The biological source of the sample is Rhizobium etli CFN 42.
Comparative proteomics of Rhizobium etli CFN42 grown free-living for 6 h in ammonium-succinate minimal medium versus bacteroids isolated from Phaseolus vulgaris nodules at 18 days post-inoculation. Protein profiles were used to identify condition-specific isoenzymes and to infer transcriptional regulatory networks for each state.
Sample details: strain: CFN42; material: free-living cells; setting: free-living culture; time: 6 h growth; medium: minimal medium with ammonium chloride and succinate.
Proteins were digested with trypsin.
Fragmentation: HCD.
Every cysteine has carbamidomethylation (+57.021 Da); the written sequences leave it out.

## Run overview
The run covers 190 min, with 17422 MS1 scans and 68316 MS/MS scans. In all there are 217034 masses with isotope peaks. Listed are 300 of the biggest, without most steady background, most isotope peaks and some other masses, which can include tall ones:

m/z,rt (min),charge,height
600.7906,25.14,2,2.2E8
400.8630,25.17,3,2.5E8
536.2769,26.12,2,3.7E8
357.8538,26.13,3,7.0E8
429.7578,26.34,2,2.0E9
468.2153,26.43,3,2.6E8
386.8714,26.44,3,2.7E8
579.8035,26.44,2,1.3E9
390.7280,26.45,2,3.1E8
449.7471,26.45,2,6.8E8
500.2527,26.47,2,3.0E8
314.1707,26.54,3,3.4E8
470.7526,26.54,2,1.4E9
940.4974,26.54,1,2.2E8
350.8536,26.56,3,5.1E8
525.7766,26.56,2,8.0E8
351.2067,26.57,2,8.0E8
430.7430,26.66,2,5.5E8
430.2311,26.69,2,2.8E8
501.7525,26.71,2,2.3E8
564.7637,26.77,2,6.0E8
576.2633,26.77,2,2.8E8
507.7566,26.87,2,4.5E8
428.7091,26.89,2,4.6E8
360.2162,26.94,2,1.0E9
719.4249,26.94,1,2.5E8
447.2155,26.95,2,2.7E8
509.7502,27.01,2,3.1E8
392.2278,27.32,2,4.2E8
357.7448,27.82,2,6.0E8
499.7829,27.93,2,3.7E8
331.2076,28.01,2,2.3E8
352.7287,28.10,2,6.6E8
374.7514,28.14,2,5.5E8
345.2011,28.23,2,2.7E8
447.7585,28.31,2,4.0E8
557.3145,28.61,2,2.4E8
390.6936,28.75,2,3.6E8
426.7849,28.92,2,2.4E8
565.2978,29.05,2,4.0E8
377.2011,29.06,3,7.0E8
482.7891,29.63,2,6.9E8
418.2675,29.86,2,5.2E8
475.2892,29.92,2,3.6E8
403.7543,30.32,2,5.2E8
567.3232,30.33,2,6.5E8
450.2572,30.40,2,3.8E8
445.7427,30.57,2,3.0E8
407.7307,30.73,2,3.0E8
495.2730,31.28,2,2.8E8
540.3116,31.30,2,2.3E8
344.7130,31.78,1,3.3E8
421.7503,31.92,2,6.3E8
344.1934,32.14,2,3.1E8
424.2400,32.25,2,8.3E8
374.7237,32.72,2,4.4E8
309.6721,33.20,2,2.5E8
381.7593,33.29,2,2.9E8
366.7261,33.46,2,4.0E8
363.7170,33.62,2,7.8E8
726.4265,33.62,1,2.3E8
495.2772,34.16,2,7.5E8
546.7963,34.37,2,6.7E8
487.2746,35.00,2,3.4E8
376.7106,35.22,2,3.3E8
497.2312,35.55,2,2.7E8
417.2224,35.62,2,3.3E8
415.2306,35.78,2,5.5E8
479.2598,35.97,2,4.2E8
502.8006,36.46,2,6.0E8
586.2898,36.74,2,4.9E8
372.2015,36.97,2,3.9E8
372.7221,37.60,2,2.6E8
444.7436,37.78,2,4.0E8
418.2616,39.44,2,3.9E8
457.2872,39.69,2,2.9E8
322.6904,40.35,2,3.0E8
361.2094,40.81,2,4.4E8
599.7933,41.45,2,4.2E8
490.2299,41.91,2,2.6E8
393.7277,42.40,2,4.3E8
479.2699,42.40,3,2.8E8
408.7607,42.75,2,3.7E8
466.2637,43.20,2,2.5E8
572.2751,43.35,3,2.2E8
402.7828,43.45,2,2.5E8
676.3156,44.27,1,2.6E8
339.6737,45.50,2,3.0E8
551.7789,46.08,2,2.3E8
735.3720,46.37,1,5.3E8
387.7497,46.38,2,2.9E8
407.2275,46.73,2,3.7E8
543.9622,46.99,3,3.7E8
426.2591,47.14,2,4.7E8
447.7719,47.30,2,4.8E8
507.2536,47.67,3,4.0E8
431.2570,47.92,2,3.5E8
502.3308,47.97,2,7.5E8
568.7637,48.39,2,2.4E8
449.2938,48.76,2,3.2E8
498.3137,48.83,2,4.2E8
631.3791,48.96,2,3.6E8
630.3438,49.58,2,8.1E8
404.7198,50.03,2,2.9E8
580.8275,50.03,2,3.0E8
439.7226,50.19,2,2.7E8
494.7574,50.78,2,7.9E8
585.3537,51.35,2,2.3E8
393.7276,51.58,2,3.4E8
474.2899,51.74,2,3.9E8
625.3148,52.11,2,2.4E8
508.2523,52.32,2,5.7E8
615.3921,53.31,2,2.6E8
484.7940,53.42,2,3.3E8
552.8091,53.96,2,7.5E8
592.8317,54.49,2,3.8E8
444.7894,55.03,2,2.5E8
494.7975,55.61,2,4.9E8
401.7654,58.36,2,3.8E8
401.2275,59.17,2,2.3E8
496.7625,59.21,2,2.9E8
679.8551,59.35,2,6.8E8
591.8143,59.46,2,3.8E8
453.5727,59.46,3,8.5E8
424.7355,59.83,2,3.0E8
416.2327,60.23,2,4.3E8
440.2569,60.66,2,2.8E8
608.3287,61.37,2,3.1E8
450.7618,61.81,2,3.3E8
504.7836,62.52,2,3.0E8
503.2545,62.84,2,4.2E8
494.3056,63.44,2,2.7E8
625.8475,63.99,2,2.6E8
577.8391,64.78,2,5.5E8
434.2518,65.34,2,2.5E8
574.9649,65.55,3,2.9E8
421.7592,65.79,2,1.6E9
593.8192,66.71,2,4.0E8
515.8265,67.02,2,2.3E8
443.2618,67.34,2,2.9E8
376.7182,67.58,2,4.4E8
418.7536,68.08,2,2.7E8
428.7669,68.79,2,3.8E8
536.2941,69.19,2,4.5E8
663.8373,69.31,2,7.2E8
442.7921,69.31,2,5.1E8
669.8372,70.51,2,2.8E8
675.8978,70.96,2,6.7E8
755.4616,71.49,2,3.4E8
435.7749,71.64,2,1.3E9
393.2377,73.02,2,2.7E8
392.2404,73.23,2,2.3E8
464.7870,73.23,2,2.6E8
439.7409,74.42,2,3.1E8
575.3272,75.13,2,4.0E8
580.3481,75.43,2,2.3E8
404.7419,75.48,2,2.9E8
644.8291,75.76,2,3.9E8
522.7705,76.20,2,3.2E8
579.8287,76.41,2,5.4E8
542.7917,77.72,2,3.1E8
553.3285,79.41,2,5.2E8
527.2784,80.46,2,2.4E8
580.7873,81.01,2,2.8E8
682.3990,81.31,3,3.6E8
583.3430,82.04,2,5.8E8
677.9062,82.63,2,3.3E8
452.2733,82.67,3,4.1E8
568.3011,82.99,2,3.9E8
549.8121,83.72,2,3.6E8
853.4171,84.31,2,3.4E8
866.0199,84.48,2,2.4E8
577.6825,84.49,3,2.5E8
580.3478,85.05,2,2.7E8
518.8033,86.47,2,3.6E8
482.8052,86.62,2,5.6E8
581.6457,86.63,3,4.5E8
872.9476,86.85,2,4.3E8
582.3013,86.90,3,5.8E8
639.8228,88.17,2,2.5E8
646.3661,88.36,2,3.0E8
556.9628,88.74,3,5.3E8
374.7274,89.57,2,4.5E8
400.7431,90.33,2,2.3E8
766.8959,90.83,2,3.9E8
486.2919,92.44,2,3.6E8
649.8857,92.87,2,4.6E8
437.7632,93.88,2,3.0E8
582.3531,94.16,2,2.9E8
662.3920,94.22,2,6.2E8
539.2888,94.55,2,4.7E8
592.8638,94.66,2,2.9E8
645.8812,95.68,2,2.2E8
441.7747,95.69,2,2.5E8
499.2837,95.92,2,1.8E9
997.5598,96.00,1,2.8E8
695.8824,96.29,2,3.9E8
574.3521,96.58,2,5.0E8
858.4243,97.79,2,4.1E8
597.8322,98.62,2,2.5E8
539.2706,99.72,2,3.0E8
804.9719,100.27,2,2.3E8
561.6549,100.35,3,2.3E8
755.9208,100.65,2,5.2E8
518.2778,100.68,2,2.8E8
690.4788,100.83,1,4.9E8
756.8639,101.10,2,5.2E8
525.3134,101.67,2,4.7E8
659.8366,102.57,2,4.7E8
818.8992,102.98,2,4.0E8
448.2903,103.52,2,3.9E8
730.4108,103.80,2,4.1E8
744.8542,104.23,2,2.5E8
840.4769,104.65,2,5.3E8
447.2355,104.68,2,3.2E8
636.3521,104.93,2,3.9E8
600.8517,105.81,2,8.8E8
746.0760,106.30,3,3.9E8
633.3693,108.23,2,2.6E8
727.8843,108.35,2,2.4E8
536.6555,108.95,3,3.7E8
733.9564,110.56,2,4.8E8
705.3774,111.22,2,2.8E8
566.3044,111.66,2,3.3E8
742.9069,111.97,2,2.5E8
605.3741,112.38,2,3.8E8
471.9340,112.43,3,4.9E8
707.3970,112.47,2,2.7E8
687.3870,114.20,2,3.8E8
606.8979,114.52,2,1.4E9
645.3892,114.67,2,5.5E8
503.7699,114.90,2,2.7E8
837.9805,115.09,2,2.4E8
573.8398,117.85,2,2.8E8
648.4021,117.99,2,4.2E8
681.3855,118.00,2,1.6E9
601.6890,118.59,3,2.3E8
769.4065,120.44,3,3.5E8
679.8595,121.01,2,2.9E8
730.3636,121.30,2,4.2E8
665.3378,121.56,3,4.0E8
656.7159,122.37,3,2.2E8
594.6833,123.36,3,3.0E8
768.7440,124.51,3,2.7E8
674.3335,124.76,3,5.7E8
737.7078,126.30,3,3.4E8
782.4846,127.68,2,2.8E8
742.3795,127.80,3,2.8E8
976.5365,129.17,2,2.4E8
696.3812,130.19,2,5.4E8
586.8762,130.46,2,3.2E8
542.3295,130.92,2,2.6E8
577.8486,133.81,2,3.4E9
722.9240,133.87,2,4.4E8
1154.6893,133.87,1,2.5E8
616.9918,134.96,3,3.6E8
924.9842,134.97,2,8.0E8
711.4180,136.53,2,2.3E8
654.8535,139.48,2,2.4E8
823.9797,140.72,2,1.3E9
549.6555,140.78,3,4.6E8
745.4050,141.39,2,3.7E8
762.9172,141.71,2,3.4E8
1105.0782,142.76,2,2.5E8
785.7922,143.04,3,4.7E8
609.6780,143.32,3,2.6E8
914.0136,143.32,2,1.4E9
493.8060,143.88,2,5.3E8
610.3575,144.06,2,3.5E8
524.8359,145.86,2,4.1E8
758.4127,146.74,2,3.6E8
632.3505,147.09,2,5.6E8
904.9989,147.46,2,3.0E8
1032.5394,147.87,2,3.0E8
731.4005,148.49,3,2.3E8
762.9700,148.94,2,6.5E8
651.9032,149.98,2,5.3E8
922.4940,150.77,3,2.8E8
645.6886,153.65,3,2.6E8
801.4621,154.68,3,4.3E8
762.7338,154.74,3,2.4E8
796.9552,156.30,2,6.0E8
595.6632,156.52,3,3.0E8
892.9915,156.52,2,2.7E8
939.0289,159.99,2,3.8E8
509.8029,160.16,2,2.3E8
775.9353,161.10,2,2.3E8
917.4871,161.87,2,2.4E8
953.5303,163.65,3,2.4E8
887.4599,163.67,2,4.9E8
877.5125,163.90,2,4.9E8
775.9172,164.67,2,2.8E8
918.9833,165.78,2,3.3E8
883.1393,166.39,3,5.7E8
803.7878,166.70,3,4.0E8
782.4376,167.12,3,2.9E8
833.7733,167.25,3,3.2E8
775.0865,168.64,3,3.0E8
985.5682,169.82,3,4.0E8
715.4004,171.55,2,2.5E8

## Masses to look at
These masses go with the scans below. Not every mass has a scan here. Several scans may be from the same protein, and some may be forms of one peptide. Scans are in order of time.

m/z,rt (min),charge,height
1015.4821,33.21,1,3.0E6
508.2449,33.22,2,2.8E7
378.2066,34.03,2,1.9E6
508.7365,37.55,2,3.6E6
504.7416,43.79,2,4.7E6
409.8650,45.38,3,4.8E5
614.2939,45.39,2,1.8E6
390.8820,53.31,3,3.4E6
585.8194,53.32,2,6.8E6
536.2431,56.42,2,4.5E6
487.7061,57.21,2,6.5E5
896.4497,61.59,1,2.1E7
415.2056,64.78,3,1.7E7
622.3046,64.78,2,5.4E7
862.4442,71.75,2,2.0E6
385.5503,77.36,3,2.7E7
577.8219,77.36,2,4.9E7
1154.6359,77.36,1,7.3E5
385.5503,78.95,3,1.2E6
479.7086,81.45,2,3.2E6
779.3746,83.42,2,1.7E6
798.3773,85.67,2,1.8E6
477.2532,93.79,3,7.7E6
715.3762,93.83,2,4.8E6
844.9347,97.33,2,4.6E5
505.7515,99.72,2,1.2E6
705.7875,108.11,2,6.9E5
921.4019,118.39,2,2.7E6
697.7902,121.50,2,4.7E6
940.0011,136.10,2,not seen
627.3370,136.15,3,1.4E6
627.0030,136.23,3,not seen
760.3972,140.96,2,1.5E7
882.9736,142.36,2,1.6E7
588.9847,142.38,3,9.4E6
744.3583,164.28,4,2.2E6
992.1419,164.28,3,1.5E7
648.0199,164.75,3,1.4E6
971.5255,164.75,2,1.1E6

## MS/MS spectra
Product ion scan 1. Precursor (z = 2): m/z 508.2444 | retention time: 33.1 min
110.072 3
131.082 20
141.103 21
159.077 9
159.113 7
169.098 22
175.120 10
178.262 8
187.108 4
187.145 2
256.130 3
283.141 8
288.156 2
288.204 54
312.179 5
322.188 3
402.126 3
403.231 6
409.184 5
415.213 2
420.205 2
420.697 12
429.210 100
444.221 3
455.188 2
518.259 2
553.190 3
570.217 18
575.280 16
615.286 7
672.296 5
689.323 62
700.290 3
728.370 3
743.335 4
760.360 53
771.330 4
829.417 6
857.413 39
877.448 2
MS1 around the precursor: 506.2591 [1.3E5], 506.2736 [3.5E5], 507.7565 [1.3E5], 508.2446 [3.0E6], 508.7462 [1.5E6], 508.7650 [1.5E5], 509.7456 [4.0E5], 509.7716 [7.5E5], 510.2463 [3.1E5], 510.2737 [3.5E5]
Peak annotations:
175.120  y1
288.204  y2
403.231  y3
518.259  y4
575.280  y5
689.323  y6
760.360  y7
857.413  y8
429.210  y8++
159.077  b2
256.130  b3
672.296  y6-NH3
743.335  y7-NH3
420.205  y8-H2O++
420.697  y8-NH3++
131.082  a2
141.103  internal-AP-CO
169.098  internal-AP
283.141  internal-PAN
402.126  internal-NGDD
455.188  internal-PANGD
570.217  internal-PANGDD
Candidate: SAPANGDDLR (99%)

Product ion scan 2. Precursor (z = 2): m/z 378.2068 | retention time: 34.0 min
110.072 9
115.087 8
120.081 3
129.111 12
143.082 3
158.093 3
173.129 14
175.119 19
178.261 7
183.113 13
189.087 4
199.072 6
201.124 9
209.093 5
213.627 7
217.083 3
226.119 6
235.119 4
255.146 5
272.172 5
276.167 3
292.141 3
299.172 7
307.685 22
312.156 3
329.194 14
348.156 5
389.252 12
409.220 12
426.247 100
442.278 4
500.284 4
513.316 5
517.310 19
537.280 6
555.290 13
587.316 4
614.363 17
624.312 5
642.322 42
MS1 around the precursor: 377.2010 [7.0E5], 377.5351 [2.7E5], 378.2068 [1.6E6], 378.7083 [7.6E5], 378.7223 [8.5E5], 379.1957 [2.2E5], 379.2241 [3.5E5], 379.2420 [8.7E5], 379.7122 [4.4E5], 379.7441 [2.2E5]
Peak annotations:
175.119  y1
272.172  y2
329.194  y3
426.247  y4
213.627  y4++
555.290  y5
642.322  y6
201.124  b2
158.093  y1-NH3
255.146  y2-NH3
409.220  y4-NH3
537.280  y5-H2O
624.312  y6-H2O
183.113  b2-H2O
312.156  b3-H2O
173.129  a2
189.087  internal-SE-CO
199.072  internal-SE-H2O
217.083  internal-SE
Candidate: LSEPGPR (99%)

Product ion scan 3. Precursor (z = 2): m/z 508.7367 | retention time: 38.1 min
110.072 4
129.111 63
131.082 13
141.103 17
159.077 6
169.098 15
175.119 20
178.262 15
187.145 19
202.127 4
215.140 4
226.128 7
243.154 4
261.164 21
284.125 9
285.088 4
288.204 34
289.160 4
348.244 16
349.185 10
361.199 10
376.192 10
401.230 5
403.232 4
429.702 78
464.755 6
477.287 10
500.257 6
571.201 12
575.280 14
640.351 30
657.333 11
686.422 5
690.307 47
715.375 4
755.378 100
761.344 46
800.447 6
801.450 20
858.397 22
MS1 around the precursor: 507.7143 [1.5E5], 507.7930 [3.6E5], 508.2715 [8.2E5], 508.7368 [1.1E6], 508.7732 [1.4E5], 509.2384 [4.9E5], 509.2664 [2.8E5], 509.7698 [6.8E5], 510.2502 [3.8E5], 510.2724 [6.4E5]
Against scan 1, the neutral mass is about 0.98 Da heavier. Recurring here: that scan's b2, y1, y2, y3 and y5. Shifted by that mass, divided by the ion's charge: that scan's y6 to 690.307, y7 to 761.344, y8 to 858.397, y8++ to 429.702.
Peak annotations:
175.119  y1
288.204  y2
403.232  y3
575.280  y5
690.307  y6
761.344  y7
858.397  y8
429.702  y8++
159.077  b2
131.082  a2
284.125  internal-PAN(+0.98)
571.201  internal-PAN(+0.98)GDD
Candidate: SAPAN(+0.98)GDDLR (99%)

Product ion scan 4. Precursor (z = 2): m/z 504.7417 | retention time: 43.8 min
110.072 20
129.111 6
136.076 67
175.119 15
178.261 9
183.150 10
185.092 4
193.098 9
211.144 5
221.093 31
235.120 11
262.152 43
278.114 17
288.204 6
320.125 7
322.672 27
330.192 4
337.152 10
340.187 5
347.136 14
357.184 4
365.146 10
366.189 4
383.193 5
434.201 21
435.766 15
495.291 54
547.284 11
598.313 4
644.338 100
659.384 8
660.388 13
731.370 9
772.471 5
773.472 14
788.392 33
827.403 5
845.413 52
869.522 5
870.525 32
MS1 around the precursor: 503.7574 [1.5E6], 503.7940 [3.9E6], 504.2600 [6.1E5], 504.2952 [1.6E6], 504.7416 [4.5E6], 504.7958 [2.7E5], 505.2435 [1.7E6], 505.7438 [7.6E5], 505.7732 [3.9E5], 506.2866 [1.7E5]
Peak annotations:
175.119  y1
262.152  y2
434.201  y4
547.284  y5
644.338  y6
322.672  y6++
731.370  y7
366.189  y7++
788.392  y8
845.413  y9
221.093  b2
278.114  b3
365.146  b4
357.184  y7-H2O++
827.403  y9-H2O
347.136  b4-H2O
193.098  a2
337.152  a4
183.150  internal-PI-CO
185.092  internal-SP
211.144  internal-PI
383.193  internal-PIGN(+0.98)
136.076  imm Y
Candidate: YGGSPIGN(+0.98)SR (99%)

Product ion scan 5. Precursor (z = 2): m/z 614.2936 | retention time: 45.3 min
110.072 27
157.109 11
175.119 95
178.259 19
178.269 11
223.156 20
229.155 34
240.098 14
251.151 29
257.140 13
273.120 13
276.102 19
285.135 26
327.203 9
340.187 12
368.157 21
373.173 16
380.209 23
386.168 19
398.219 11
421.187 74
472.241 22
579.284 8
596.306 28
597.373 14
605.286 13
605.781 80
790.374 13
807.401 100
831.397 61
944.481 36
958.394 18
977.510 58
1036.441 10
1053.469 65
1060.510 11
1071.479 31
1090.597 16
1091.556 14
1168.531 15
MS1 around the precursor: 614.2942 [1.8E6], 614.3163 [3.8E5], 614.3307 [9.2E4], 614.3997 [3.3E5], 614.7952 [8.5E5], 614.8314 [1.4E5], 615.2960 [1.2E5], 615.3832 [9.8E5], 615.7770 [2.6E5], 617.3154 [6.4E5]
Peak annotations:
175.119  y1
421.187  y3
958.394  y8
1071.479  y9
807.401  b7
1053.469  b9
157.109  y1-H2O
273.120  y2-NH3
790.374  b7-NH3
1036.441  b9-NH3
605.286  p-H2O++
605.781  p-NH3++
Candidate: RLYSATDMDR (90%)

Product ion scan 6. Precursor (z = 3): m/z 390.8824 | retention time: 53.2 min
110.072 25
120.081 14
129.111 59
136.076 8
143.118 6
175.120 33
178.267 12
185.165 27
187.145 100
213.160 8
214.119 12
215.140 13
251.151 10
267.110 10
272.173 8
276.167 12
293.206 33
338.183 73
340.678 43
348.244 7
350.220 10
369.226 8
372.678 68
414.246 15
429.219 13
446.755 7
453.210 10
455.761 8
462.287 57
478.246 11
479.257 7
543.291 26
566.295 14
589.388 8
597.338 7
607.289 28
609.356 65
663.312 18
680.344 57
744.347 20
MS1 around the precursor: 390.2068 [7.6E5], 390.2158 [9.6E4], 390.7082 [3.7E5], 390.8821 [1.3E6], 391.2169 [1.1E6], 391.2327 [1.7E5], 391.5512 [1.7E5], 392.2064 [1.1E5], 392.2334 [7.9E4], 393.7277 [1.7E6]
Peak annotations:
175.120  y1
478.246  y4
607.289  y5
744.347  y6
372.678  y6++
429.219  y7++
215.140  b2
414.246  y4-CH4SO
543.291  y5-CH4SO
340.678  y6-CH4SO++
187.145  a2
350.220  internal-VIH
110.072  imm H
Candidate: TLVIHEVM(+15.99)GR (99%)

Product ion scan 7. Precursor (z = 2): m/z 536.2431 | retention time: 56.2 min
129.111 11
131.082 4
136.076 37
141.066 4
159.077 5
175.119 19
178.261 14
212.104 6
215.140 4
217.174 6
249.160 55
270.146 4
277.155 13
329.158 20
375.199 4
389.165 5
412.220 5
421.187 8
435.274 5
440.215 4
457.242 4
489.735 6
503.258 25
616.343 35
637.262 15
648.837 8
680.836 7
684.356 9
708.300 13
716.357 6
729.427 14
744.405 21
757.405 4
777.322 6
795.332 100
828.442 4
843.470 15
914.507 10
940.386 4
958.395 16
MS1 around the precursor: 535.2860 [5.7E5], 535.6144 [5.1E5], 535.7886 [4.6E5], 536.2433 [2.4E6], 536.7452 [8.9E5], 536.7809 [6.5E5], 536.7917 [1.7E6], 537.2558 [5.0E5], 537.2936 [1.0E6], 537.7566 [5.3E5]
Compared with scan 5, this peptide measures about 156.10 Da lighter. The peaks in common include scan 5's y1, y3 and y8.
Peak annotations:
175.119  y1
421.187  y3
637.262  y5
708.300  y6
795.332  y7
958.395  y8
277.155  b2
777.322  y7-H2O
389.165  y7-H2O++
940.386  y8-H2O
249.160  a2
131.082  internal-SA-CO
141.066  internal-SA-H2O
159.077  internal-SA
136.076  imm Y
Candidate: LYSATDMDR (99%)

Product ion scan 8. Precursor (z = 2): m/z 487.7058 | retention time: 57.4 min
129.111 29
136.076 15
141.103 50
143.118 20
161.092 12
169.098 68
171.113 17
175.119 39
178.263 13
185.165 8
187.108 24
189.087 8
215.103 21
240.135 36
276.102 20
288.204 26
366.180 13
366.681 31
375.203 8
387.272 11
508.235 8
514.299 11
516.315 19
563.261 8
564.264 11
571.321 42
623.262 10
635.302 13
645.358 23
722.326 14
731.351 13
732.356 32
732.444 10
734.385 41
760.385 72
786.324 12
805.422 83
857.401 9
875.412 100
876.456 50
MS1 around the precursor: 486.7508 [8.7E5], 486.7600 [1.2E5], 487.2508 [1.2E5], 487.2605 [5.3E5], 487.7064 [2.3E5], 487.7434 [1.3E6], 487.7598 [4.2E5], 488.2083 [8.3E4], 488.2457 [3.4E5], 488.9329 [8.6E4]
Peak annotations:
175.119  y1
508.235  y3
623.262  y4
786.324  y5
189.087  b2
722.326  y5-CH4SO
161.092  a2
136.076  imm Y
Candidate: TSYDWM(+15.99)R (90%)

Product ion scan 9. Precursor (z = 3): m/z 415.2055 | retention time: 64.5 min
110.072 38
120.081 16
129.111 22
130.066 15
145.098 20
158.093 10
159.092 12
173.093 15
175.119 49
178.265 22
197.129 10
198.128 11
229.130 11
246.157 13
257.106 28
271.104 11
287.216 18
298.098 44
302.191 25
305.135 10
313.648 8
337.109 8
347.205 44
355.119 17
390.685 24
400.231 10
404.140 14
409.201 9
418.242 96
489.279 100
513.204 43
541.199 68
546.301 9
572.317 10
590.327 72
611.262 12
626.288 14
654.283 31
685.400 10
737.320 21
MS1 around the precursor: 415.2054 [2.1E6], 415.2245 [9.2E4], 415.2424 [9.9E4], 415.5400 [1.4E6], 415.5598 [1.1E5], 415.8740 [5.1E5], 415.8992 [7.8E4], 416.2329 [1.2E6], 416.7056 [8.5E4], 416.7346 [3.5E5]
Peak annotations:
175.119  y1
246.157  y2
347.205  y3
418.242  y4
489.279  y5
590.327  y6
298.098  b2
355.119  b3
541.199  b4
271.104  b4++
654.283  b5
158.093  y1-NH3
229.130  y2-NH3
400.231  y4-H2O
572.317  y6-H2O
685.400  y7-H2O
337.109  b3-H2O
737.320  b6-H2O
513.204  a4
626.288  a5
409.201  p-H2O+++
145.098  internal-TA-CO
173.093  internal-TA
404.140  internal-CGW
110.072  imm H
159.092  imm W
Candidate: HCGWLTAATAR (99%)

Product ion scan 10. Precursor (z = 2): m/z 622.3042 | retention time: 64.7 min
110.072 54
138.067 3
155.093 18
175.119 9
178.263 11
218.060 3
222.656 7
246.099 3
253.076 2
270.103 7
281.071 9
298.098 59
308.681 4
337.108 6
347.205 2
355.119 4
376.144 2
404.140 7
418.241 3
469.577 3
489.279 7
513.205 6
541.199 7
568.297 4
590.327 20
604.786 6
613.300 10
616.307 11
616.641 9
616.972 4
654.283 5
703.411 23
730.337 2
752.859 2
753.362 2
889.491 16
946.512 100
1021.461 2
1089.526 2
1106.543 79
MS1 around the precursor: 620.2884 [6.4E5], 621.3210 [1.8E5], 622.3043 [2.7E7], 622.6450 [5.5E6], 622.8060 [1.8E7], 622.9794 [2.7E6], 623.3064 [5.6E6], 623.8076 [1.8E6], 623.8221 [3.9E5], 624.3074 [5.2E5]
Same neutral mass as scan 9, in a different charge state and at about the same time. The peaks in common include that scan's b3, b4, b5, y1, y3, y4, y5 and y6.
Peak annotations:
175.119  y1
347.205  y3
418.241  y4
489.279  y5
590.327  y6
703.411  y7
889.491  y8
946.512  y9
1106.543  y10
298.098  b2
355.119  b3
541.199  b4
654.283  b5
1089.526  y10-NH3
337.108  b3-H2O
270.103  a2
513.205  a4
613.300  p-H2O++
218.060  internal-CG
404.140  internal-CGW
110.072  imm H
Candidate: HCGWLTAATAR (99%)

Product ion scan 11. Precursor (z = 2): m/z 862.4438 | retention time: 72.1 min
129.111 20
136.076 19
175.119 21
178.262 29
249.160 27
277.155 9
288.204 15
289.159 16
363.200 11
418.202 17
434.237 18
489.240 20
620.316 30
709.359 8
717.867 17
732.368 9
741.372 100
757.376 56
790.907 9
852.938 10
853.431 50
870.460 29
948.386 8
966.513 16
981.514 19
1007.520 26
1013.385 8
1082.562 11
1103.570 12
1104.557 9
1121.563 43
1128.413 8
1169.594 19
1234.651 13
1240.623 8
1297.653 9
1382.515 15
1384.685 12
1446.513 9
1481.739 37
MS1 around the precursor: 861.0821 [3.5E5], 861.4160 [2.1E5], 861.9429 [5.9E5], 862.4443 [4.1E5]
Peak annotations: nothing assigned
Candidate: no confident match
Seems to contain ions of: AAVPSGASTGAHEAVELR, charge 2, m/z 861.94; its peaks: y1 175.119, y2 288.204, y9 981.514, y10 1082.562, y11 1169.594, y12 1240.623, y13 1297.653, y14 1384.685, y15 1481.739

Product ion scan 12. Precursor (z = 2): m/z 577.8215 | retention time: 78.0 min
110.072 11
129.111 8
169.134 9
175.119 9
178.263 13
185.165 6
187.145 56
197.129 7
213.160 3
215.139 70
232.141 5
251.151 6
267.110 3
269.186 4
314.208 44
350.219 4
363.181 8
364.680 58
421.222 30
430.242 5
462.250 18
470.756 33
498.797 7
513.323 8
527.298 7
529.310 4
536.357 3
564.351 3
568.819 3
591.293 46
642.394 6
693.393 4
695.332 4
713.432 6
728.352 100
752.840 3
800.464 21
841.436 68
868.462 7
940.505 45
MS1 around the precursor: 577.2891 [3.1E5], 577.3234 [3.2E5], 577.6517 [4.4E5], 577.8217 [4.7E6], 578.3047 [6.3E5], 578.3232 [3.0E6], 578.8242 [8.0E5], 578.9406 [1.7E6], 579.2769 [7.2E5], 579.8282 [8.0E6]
Compared with scan 6, this peptide measures about 16.00 Da lighter. Shared peaks include scan 6's b2 and y1. Moved by the same mass, divided by the ion's charge: that scan's y4 to 462.250, y5 to 591.293, y6 to 728.352, y6++ to 364.680, y7++ to 421.222.
Peak annotations:
175.119  y1
232.141  y2
363.181  y3
462.250  y4
591.293  y5
728.352  y6
364.680  y6++
841.436  y7
421.222  y7++
940.505  y8
470.756  y8++
527.298  y9++
215.139  b2
314.208  b3
564.351  b5
693.393  b6
197.129  b2-H2O
187.145  a2
536.357  a5
568.819  p-H2O++
185.165  internal-LV-CO
213.160  internal-LV
251.151  internal-IH
267.110  internal-HE
350.219  internal-VIH
110.072  imm H
Candidate: TLVIHEVMGR (99%)

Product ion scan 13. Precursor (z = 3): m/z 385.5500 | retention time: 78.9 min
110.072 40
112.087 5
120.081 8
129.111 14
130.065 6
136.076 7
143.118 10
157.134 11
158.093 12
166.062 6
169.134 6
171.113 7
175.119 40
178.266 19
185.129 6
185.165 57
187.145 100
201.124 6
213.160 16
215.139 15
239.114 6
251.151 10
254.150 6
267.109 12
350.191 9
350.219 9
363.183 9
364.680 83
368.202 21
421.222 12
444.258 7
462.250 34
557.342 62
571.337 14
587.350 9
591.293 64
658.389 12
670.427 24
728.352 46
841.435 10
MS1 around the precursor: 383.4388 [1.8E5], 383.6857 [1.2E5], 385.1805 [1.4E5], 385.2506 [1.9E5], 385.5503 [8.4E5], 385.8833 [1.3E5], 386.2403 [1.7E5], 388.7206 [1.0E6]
The same neutral mass as scan 12, at another charge. Shared peaks include scan 12's y1, y3, y4, y5, y6, y6++, y7 and y7++.
Peak annotations:
175.119  y1
363.183  y3
462.250  y4
591.293  y5
728.352  y6
364.680  y6++
841.435  y7
421.222  y7++
215.139  b2
158.093  y1-NH3
187.145  a2
185.165  internal-LV-CO
213.160  internal-LV
239.114  internal-HE-CO
251.151  internal-IH
267.109  internal-HE
350.219  internal-VIH
110.072  imm H
112.087  imm R-NH3
Candidate: TLVIHEVMGR (99%)

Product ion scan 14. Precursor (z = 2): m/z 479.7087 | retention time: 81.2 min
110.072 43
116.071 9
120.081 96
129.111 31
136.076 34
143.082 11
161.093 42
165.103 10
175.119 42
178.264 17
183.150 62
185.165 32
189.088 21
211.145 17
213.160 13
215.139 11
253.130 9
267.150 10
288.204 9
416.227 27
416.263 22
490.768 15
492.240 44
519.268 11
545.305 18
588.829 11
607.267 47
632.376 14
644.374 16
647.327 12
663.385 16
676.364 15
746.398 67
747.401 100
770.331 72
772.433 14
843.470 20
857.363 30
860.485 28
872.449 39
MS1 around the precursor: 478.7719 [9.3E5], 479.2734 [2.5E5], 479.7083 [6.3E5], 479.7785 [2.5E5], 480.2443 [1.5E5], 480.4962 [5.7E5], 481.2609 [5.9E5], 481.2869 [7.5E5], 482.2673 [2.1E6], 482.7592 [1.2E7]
Relative to scan 8, this peptide measures about 15.99 Da lighter. Recurring here: that scan's b2 and y1. Moved by the same mass: scan 8's y3 to 492.240, y4 to 607.267, y5 to 770.331.
Peak annotations:
175.119  y1
492.240  y3
607.267  y4
770.331  y5
857.363  y6
189.088  b2
161.093  a2
136.076  imm Y
Candidate: TSYDWMR (99%)

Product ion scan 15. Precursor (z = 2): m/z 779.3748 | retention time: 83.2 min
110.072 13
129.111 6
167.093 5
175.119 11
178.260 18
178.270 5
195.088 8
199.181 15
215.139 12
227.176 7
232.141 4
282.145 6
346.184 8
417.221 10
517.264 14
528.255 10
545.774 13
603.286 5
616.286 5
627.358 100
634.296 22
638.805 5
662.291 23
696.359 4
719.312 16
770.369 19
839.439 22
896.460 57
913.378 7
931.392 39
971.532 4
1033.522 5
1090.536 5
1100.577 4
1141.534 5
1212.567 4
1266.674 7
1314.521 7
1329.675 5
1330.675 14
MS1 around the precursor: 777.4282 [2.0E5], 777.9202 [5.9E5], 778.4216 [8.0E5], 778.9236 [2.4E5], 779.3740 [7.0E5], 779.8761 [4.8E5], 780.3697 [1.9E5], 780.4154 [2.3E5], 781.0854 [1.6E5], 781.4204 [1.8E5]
Peak annotations:
175.119  y1
232.141  y2
346.184  y3
417.221  y4
627.358  y6
839.439  y8
896.460  y9
1033.522  y10
517.264  y10++
1090.536  y11
545.774  y11++
603.286  y12++
638.805  y13++
282.145  b3
662.291  b7
719.312  b8
931.392  b10
1141.534  b12
1212.567  b13
913.378  b10-H2O
634.296  a7
770.369  p-H2O++
167.093  internal-GH-CO
195.088  internal-GH
110.072  imm H
Candidate: (-17.03)-QVAADGHGPDPLANGR (99%)

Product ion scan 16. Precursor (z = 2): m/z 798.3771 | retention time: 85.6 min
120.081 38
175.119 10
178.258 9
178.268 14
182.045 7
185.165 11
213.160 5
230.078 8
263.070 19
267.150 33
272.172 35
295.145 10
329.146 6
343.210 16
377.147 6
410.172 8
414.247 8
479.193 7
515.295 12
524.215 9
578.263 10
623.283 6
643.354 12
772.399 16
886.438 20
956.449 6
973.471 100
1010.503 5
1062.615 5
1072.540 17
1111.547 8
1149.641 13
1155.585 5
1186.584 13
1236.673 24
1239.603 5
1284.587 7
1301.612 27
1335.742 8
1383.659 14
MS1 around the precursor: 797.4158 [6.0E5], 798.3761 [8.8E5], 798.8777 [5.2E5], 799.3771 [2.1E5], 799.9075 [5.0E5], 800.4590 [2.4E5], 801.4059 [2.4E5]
Peak annotations:
175.119  y1
272.172  y2
343.210  y3
414.247  y4
515.295  y5
643.354  y6
772.399  y7
886.438  y8
973.471  y9
1072.540  y10
1186.584  y11
1301.612  y12
295.145  b2
410.172  b3
524.215  b4
623.283  b5
956.449  y9-NH3
1284.587  y12-NH3
267.150  a2
230.078  internal-DN
329.146  internal-DNV
377.147  internal-FDN
120.081  imm F
Candidate: FFDNVSNEQTAAPR (99%)

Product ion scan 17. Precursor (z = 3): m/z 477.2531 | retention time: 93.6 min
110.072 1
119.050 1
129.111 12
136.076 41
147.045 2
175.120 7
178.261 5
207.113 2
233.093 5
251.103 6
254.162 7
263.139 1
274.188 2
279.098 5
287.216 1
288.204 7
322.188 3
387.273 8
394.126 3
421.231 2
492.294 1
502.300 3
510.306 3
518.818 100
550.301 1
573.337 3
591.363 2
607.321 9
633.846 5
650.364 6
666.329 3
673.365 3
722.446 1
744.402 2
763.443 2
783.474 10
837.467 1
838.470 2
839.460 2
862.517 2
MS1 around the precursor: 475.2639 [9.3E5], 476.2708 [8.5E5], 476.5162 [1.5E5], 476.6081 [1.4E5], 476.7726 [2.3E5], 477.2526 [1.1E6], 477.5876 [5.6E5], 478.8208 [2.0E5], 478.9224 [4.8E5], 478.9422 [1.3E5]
Peak annotations:
175.120  y1
274.188  y2
387.273  y3
502.300  y4
573.337  y5
783.474  y7
518.818  y9++
633.846  y11++
279.098  b2
394.126  b3
510.306  y9-NH3++
251.103  a2
254.162  internal-PR
650.364  internal-PRPIAD
136.076  imm Y
Candidate: YDDPRPIADIVR (99%)

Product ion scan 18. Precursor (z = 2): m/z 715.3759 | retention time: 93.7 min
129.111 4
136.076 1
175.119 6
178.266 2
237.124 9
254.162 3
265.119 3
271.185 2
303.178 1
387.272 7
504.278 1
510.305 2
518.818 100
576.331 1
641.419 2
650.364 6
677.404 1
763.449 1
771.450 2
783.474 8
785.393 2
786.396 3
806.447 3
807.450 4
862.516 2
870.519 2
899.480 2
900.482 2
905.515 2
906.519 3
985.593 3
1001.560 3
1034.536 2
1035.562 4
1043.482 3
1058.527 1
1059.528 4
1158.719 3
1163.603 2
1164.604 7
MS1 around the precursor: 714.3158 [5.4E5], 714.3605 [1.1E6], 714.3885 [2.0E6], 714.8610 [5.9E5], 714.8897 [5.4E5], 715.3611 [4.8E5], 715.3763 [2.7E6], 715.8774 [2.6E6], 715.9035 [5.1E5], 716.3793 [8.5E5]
Same neutral mass as scan 17, at another charge and at about the same time. Shared peaks include scan 17's y1, y3, y7 and y9++.
Peak annotations:
175.119  y1
387.272  y3
783.474  y7
518.818  y9++
576.331  y10++
1043.482  b9
510.305  y9-NH3++
254.162  internal-PR
650.364  internal-PRPIAD
136.076  imm Y
Candidate: YDDPRPIADIVR (90%)

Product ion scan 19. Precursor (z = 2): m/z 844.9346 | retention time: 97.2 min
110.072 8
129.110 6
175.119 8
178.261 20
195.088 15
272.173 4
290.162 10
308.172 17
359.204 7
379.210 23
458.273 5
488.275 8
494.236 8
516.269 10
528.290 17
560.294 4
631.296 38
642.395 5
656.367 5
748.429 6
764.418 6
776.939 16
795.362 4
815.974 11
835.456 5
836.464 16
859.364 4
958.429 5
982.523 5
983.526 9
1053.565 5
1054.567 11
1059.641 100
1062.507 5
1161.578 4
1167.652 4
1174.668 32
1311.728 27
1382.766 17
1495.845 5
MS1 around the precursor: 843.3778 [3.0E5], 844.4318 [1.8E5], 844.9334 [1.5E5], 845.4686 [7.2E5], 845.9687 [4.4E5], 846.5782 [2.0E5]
Peak annotations:
175.119  y1
528.290  y4
764.418  y6
835.456  y7
982.523  y8
1053.565  y9
110.072  imm H
836.464  y7 isotope
983.526  y8 isotope
1054.567  y9 isotope
Candidate: FASESLAFAHVPQQR via the M+1 peak (90%)

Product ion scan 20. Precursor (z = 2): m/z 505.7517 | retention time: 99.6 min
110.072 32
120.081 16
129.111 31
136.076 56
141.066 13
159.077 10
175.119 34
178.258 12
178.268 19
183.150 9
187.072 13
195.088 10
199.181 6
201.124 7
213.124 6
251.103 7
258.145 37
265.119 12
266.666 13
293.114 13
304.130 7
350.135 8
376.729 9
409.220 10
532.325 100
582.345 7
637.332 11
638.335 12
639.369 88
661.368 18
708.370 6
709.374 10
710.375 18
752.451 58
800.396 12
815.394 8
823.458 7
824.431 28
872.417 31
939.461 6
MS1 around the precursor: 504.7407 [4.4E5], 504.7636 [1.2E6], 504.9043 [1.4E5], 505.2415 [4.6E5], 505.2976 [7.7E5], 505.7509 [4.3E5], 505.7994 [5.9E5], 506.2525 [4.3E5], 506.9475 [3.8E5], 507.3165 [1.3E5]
Peak annotations:
175.119  y1
532.325  y4
266.666  y4++
661.368  y5
824.431  y6
939.461  y7
187.072  b2
350.135  b3
159.077  a2
120.081  imm F
136.076  imm Y
Candidate: ADYEPFLR (99%)

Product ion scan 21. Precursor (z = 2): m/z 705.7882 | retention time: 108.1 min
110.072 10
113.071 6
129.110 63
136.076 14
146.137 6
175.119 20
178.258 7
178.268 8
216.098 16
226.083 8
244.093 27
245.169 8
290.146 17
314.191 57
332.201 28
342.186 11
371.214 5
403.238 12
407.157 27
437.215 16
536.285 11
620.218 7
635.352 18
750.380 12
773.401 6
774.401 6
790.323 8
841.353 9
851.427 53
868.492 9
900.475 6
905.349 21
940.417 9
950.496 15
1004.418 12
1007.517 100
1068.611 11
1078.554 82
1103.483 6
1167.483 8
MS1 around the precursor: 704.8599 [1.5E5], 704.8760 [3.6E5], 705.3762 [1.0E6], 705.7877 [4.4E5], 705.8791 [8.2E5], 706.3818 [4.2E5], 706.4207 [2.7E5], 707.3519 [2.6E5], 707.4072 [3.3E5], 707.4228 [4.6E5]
Peak annotations:
620.218  y5
790.323  y7
905.349  y8
1004.418  y9
1167.483  y10
244.093  b2
407.157  b3
841.353  y8-CH4SO
940.417  y9-CH4SO
1103.483  y10-CH4SO
226.083  b2-H2O
216.098  a2
110.072  imm H
136.076  imm Y
Candidate: NEYVDGLMM(+15.99)DAH (50%) or NEYVDGLM(+15.99)MDAH (40%)
The fragments leave the site open.

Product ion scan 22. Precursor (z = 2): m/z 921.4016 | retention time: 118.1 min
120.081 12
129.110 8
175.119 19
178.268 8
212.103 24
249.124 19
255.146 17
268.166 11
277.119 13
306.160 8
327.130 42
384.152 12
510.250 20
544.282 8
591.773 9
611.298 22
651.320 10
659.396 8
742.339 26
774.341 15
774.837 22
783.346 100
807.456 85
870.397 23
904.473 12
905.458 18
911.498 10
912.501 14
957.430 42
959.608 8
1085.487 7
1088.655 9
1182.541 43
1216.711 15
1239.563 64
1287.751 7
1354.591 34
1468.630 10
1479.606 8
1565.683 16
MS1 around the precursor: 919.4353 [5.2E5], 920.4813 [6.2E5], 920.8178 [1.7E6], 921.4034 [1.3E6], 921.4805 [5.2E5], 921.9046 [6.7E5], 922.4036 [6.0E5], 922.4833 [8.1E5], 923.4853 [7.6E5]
Peak annotations:
175.119  y1
306.160  y2
510.250  y4
611.298  y5
742.339  y6
870.397  y7
957.430  y8
1085.487  y9
1182.541  y10
591.773  y10++
1239.563  y11
1354.591  y12
1468.630  y13
1565.683  y14
783.346  y14++
277.119  b2
774.341  y14-H2O++
774.837  y14-NH3++
249.124  a2
212.103  internal-PN
327.130  internal-PND
384.152  internal-PNDG
120.081  imm F
Candidate: FEPNDGPQSQMTGFMR (99%)

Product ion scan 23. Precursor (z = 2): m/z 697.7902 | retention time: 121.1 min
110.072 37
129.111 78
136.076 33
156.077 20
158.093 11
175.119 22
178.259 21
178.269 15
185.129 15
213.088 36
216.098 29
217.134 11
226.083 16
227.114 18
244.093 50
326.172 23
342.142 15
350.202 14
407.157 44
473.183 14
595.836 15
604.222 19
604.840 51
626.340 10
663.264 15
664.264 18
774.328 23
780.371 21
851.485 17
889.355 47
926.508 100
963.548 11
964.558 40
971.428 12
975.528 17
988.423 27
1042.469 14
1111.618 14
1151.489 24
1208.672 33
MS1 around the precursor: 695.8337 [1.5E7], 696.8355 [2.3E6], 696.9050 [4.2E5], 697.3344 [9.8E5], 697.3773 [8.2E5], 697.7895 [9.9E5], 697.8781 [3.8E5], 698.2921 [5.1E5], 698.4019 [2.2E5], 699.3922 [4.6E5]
Peak annotations:
156.077  y1
227.114  y2
342.142  y3
473.183  y4
604.222  y5
774.328  y7
889.355  y8
988.423  y9
1151.489  y10
244.093  b2
407.157  b3
226.083  b2-H2O
216.098  a2
110.072  imm H
136.076  imm Y
Candidate: NEYVDGLMMDAH (99%)

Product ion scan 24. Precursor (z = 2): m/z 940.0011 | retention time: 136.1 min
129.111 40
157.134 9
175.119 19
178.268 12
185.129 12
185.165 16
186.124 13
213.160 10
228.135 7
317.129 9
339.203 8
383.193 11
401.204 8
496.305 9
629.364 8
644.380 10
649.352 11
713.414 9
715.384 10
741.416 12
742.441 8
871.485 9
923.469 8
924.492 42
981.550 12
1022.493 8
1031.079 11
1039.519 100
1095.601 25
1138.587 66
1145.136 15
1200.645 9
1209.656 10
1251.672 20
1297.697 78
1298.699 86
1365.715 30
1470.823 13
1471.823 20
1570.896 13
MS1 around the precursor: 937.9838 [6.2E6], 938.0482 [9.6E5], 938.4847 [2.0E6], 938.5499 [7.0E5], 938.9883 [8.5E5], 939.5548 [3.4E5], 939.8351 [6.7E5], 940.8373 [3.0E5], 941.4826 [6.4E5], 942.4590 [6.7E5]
Peak annotations:
175.119  y1
496.305  y4
924.492  y8
1039.519  y9
1138.587  y10
1251.672  y11
1365.715  y12
185.129  b2
401.204  b4
741.416  b7
1022.493  y9-NH3
383.193  b4-H2O
157.134  a2
185.165  internal-LV-CO
213.160  internal-LV
228.135  internal-LN
Candidate: ALESLNLVN(+0.98)GEIEAHIR (99%)

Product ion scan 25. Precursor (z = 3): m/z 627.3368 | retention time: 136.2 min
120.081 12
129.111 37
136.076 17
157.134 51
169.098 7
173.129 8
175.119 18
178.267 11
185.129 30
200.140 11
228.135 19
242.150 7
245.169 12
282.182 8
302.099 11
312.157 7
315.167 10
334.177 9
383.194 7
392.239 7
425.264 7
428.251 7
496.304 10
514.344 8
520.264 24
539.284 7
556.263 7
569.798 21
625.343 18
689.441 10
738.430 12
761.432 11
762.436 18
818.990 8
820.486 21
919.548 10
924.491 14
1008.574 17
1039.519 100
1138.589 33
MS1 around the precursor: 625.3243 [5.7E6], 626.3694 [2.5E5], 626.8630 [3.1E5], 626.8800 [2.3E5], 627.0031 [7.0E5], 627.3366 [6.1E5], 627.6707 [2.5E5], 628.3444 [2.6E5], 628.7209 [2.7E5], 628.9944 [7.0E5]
Peak annotations:
175.119  y1
425.264  y3
496.304  y4
625.343  y5
738.430  y6
924.491  y8
1039.519  y9
520.264  y9++
1138.589  y10
569.798  y10++
185.129  b2
383.194  b4-H2O
157.134  a2
200.140  internal-LN-CO
228.135  internal-LN
302.099  internal-N(+0.98)GE
315.167  internal-SLN
428.251  internal-SLNL
Candidate: ALESLNLVN(+0.98)GEIEAHIR via the M+1 peak (90%)

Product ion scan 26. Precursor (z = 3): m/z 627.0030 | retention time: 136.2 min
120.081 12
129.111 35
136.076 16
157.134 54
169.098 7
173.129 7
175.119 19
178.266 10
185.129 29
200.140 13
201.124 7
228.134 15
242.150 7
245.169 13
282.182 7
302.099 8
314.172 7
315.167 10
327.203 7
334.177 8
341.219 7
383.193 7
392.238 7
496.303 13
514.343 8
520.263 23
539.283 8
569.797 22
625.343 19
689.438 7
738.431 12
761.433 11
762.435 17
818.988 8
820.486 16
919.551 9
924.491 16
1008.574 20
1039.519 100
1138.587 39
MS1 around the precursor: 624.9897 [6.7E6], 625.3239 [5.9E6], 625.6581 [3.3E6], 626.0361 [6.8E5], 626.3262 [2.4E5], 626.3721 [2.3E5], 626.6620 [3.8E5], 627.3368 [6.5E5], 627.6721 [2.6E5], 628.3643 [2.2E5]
The same neutral mass as scan 24, at another charge and at about the same time. Shared peaks include scan 24's b2, y1, y4, y8, y9 and y10.
Peak annotations:
175.119  y1
496.303  y4
625.343  y5
738.431  y6
924.491  y8
1039.519  y9
520.263  y9++
1138.587  y10
569.797  y10++
185.129  b2
314.172  b3
383.193  b4-H2O
157.134  a2
173.129  internal-SL-CO
200.140  internal-LN-CO
201.124  internal-SL
228.134  internal-LN
302.099  internal-N(+0.98)GE
315.167  internal-SLN
327.203  internal-NLV
341.219  internal-LNL
Candidate: ALESLNLVN(+0.98)GEIEAHIR (99%)

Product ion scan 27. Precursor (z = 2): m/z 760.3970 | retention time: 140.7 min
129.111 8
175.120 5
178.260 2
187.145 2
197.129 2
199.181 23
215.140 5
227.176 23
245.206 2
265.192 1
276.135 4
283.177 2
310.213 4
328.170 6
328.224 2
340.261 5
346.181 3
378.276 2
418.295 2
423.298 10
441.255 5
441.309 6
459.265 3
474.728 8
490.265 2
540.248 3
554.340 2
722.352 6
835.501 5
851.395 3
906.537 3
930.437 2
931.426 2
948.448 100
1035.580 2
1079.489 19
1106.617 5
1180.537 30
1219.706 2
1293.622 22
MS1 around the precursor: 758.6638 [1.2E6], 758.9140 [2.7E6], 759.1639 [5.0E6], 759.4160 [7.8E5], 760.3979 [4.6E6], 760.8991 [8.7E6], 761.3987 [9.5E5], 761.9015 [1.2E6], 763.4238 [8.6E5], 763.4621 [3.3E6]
Peak annotations:
175.120  y1
490.265  y4
722.352  y6
851.395  y7
948.448  y8
474.728  y8++
1079.489  y9
540.248  y9++
1180.537  y10
1293.622  y11
227.176  b2
340.261  b3
441.309  b4
930.437  y8-H2O
931.426  y8-NH3
423.298  b4-H2O
554.340  b5-H2O
199.181  a2
187.145  internal-LT-CO
197.129  internal-LT-H2O
215.140  internal-LT
310.213  internal-ILT-H2O
328.170  internal-LTM-H2O
328.224  internal-ILT
346.181  internal-LTM
459.265  internal-ILTM
Candidate: LILTMPETMSVER (99%)

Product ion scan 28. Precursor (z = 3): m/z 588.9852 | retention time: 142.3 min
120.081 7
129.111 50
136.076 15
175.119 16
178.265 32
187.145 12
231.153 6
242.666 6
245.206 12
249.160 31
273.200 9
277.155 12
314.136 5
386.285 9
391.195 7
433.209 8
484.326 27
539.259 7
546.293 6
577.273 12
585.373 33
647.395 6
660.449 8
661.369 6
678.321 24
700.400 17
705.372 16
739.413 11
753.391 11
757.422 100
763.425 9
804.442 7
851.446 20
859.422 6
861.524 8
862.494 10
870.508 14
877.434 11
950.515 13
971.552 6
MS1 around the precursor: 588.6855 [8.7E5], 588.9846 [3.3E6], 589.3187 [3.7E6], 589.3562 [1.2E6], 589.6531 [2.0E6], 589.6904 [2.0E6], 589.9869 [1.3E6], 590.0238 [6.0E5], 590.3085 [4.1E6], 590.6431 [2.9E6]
Peak annotations:
175.119  y1
484.326  y4
242.666  y4++
585.373  y5
700.400  y6
757.422  y7
870.508  y8
971.552  y9
277.155  b2
739.413  y7-H2O
433.209  b4-H2O
546.293  b5-H2O
877.434  b8-H2O
249.160  a2
314.136  internal-DTP
136.076  imm Y
Candidate: IYSSITETIGDTPLVR (99%)

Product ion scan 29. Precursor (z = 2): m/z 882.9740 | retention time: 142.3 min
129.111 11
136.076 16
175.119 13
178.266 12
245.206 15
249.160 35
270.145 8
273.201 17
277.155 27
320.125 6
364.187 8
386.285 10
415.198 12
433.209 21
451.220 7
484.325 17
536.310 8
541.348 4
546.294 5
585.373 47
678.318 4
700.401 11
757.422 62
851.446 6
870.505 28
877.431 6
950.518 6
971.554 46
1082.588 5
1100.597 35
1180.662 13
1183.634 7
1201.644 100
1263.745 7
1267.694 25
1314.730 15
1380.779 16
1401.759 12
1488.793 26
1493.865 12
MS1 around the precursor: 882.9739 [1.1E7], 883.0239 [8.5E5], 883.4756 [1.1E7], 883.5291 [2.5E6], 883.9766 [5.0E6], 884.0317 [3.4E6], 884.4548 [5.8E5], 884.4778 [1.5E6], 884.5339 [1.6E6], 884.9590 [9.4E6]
Same neutral mass as scan 28, in a different charge state and at about the same time. The peaks in common include that scan's b2, y1, y4, y5, y6, y7, y8 and y9.
Peak annotations:
175.119  y1
484.325  y4
585.373  y5
700.401  y6
757.422  y7
870.505  y8
971.554  y9
1100.597  y10
1201.644  y11
1314.730  y12
1401.759  y13
1488.793  y14
277.155  b2
364.187  b3
451.220  b4
1082.588  y10-H2O
1183.634  y11-H2O
433.209  b4-H2O
546.294  b5-H2O
877.431  b8-H2O
249.160  a2
136.076  imm Y
Candidate: IYSSITETIGDTPLVR (99%)

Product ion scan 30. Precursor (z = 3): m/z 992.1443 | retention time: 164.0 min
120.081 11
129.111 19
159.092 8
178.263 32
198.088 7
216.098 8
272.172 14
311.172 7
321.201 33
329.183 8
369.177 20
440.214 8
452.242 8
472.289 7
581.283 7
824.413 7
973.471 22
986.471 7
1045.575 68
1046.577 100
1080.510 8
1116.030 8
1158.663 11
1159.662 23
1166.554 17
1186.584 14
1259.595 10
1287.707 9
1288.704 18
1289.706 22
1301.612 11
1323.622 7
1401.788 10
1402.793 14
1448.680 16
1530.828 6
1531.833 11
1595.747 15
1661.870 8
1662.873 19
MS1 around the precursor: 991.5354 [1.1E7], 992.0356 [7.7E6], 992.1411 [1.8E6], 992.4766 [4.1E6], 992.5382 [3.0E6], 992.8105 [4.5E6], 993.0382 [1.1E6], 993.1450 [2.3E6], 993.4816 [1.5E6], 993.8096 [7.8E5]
Compared with scan 16, the neutral mass is about 1378.67 Da heavier. Shared peaks include scan 16's y2, y9, y11 and y12.
Peak annotations:
272.172  y2
973.471  y9
1186.584  y11
1301.612  y12
1448.680  y13
1595.747  y14
1080.510  y20++
1116.030  y21++
1259.595  y23++
1323.622  y25++
216.098  b2
329.183  b3
198.088  b2-H2O
311.172  b3-H2O
369.177  b4-NH3
440.214  b5-NH3
986.471  p-NH3+++
120.081  imm F
159.092  imm W
Candidate: QSLGAWTAAEVGAHFFDNVSNEQTAAPR (90%)

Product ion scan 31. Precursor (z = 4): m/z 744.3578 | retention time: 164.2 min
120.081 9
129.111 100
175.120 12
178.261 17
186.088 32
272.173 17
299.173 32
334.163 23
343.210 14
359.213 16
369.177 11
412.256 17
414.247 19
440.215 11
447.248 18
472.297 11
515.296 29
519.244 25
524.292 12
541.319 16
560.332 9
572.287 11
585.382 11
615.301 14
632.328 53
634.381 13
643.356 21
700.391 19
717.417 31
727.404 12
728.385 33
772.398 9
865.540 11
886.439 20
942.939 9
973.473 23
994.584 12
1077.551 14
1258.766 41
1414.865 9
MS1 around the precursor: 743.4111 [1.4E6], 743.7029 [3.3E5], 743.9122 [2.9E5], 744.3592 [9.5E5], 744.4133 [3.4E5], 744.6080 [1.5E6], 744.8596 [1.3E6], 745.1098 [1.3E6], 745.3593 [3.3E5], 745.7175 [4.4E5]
Compared with scan 16, this peptide measures about 1378.66 Da heavier. Recurring here: that scan's y1, y2, y3, y4, y5, y6, y7 and y9.
Peak annotations:
175.120  y1
272.173  y2
343.210  y3
414.247  y4
515.296  y5
643.356  y6
772.398  y7
973.473  y9
886.439  b9
369.177  b4-NH3
440.215  b5-NH3
942.939  b18-H2O++
120.081  imm F
Candidate: QSLGAWTAAEVGAHFFDNVSNEQTAAPR (90%)

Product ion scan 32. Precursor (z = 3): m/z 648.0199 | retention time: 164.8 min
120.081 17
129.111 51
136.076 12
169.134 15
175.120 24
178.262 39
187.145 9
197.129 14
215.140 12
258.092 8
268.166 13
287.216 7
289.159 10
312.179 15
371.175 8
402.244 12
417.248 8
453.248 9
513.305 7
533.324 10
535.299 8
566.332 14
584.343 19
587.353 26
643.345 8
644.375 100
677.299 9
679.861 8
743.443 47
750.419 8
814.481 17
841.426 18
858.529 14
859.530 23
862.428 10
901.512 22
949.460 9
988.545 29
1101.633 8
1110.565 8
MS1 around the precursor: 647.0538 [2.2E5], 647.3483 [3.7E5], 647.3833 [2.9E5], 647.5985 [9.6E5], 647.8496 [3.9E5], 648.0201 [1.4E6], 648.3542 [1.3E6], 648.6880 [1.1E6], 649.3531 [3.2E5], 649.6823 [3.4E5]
Peak annotations:
175.120  y1
417.248  y3
587.353  y5
644.375  y6
743.443  y7
814.481  y8
901.512  y9
988.545  y10
1101.633  y11
679.861  y13++
215.140  b2
513.305  b6
584.343  b7
841.426  b9
197.129  b2-H2O
268.166  b3-H2O
566.332  b7-H2O
1110.565  b12-H2O
187.145  a2
258.092  internal-PC
371.175  internal-PCL
Candidate: LTAGGLAPCLSSAVGGLIER (99%)

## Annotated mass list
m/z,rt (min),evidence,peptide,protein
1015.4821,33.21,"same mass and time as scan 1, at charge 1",SAPANGDDLR,pfk
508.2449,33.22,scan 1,SAPANGDDLR,pfk
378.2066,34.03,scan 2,LSEPGPR,manB3
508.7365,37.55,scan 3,SAPAN(+0.98)GDDLR,pfk
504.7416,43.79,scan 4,YGGSPIGN(+0.98)SR,pfk
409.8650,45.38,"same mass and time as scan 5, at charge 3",RLYSATDMDR,repAf2
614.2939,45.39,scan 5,RLYSATDMDR,repAf2
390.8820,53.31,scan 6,TLVIHEVM(+15.99)GR,pfk
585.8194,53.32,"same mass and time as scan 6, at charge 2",TLVIHEVM(+15.99)GR,pfk
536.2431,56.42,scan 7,LYSATDMDR,repAf2
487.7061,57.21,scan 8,TSYDWM(+15.99)R,repAf2
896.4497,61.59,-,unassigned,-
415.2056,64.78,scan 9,HCGWLTAATAR,pfk
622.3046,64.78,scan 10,HCGWLTAATAR,pfk
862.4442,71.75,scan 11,unassigned,-
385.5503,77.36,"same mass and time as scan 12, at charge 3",TLVIHEVMGR,pfk
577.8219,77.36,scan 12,TLVIHEVMGR,pfk
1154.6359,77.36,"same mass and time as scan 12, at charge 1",TLVIHEVMGR,pfk
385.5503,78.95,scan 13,TLVIHEVMGR,pfk
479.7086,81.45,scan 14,TSYDWMR,repAf2
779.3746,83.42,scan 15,(-17.03)-QVAADGHGPDPLANGR,repAf2
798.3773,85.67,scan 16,FFDNVSNEQTAAPR,pfk
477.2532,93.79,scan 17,YDDPRPIADIVR,repAf2
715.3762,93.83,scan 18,YDDPRPIADIVR,repAf2
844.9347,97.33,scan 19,FASESLAFAHVPQQR via the M+1 peak,manB3
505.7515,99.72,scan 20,ADYEPFLR,manB3
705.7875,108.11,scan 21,NEYVDGLMM(+15.99)DAH (site uncertain),pfk
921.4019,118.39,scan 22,FEPNDGPQSQMTGFMR,repAf2
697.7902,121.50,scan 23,NEYVDGLMMDAH,pfk
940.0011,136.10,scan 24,ALESLNLVN(+0.98)GEIEAHIR,repAf2
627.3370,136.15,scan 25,ALESLNLVN(+0.98)GEIEAHIR via the M+1 peak,repAf2
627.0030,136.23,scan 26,ALESLNLVN(+0.98)GEIEAHIR,repAf2
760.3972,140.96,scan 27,LILTMPETMSVER,cysK1
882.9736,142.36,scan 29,IYSSITETIGDTPLVR,cysK1
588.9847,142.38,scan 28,IYSSITETIGDTPLVR,cysK1
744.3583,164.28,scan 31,QSLGAWTAAEVGAHFFDNVSNEQTAAPR,pfk
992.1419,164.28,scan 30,QSLGAWTAAEVGAHFFDNVSNEQTAAPR,pfk
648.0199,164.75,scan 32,LTAGGLAPCLSSAVGGLIER,pfk
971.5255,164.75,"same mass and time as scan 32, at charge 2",LTAGGLAPCLSSAVGGLIER,pfk

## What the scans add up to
- Scans 1, 3, 4, 6, 9, 10, 12, 13, 16, 21, 23, 30, 31 and 32: 8 peptides of Pyrophosphate--fructose 6-phosphate 1-phosphotransferase (pfk, Q2K6A6). These scans cover residues 9-28, 70-79, 160-208, 217-228 and 328-337 of its 403 residues.
- Scans 2, 19 and 20: 3 peptides of beta-mannosidase (manB3, Q2K2Z5). These scans cover residues 140-146, 329-336 and 495-509 of its 826 residues.
- Scans 5, 7, 8, 14, 15, 17, 18, 22, 24, 25 and 26: 7 peptides of Plasmid partitioning protein RepAf2 (repAf2, Q2JZ81). These scans cover residues 66-91, 182-193, 304-310, 316-331 and 375-391 of its 397 residues.
- Scans 27, 28 and 29: 2 peptides of cysteine synthase (cysK1, Q2KDD9). These scans cover residues 10-25 and 100-112 of its 320 residues.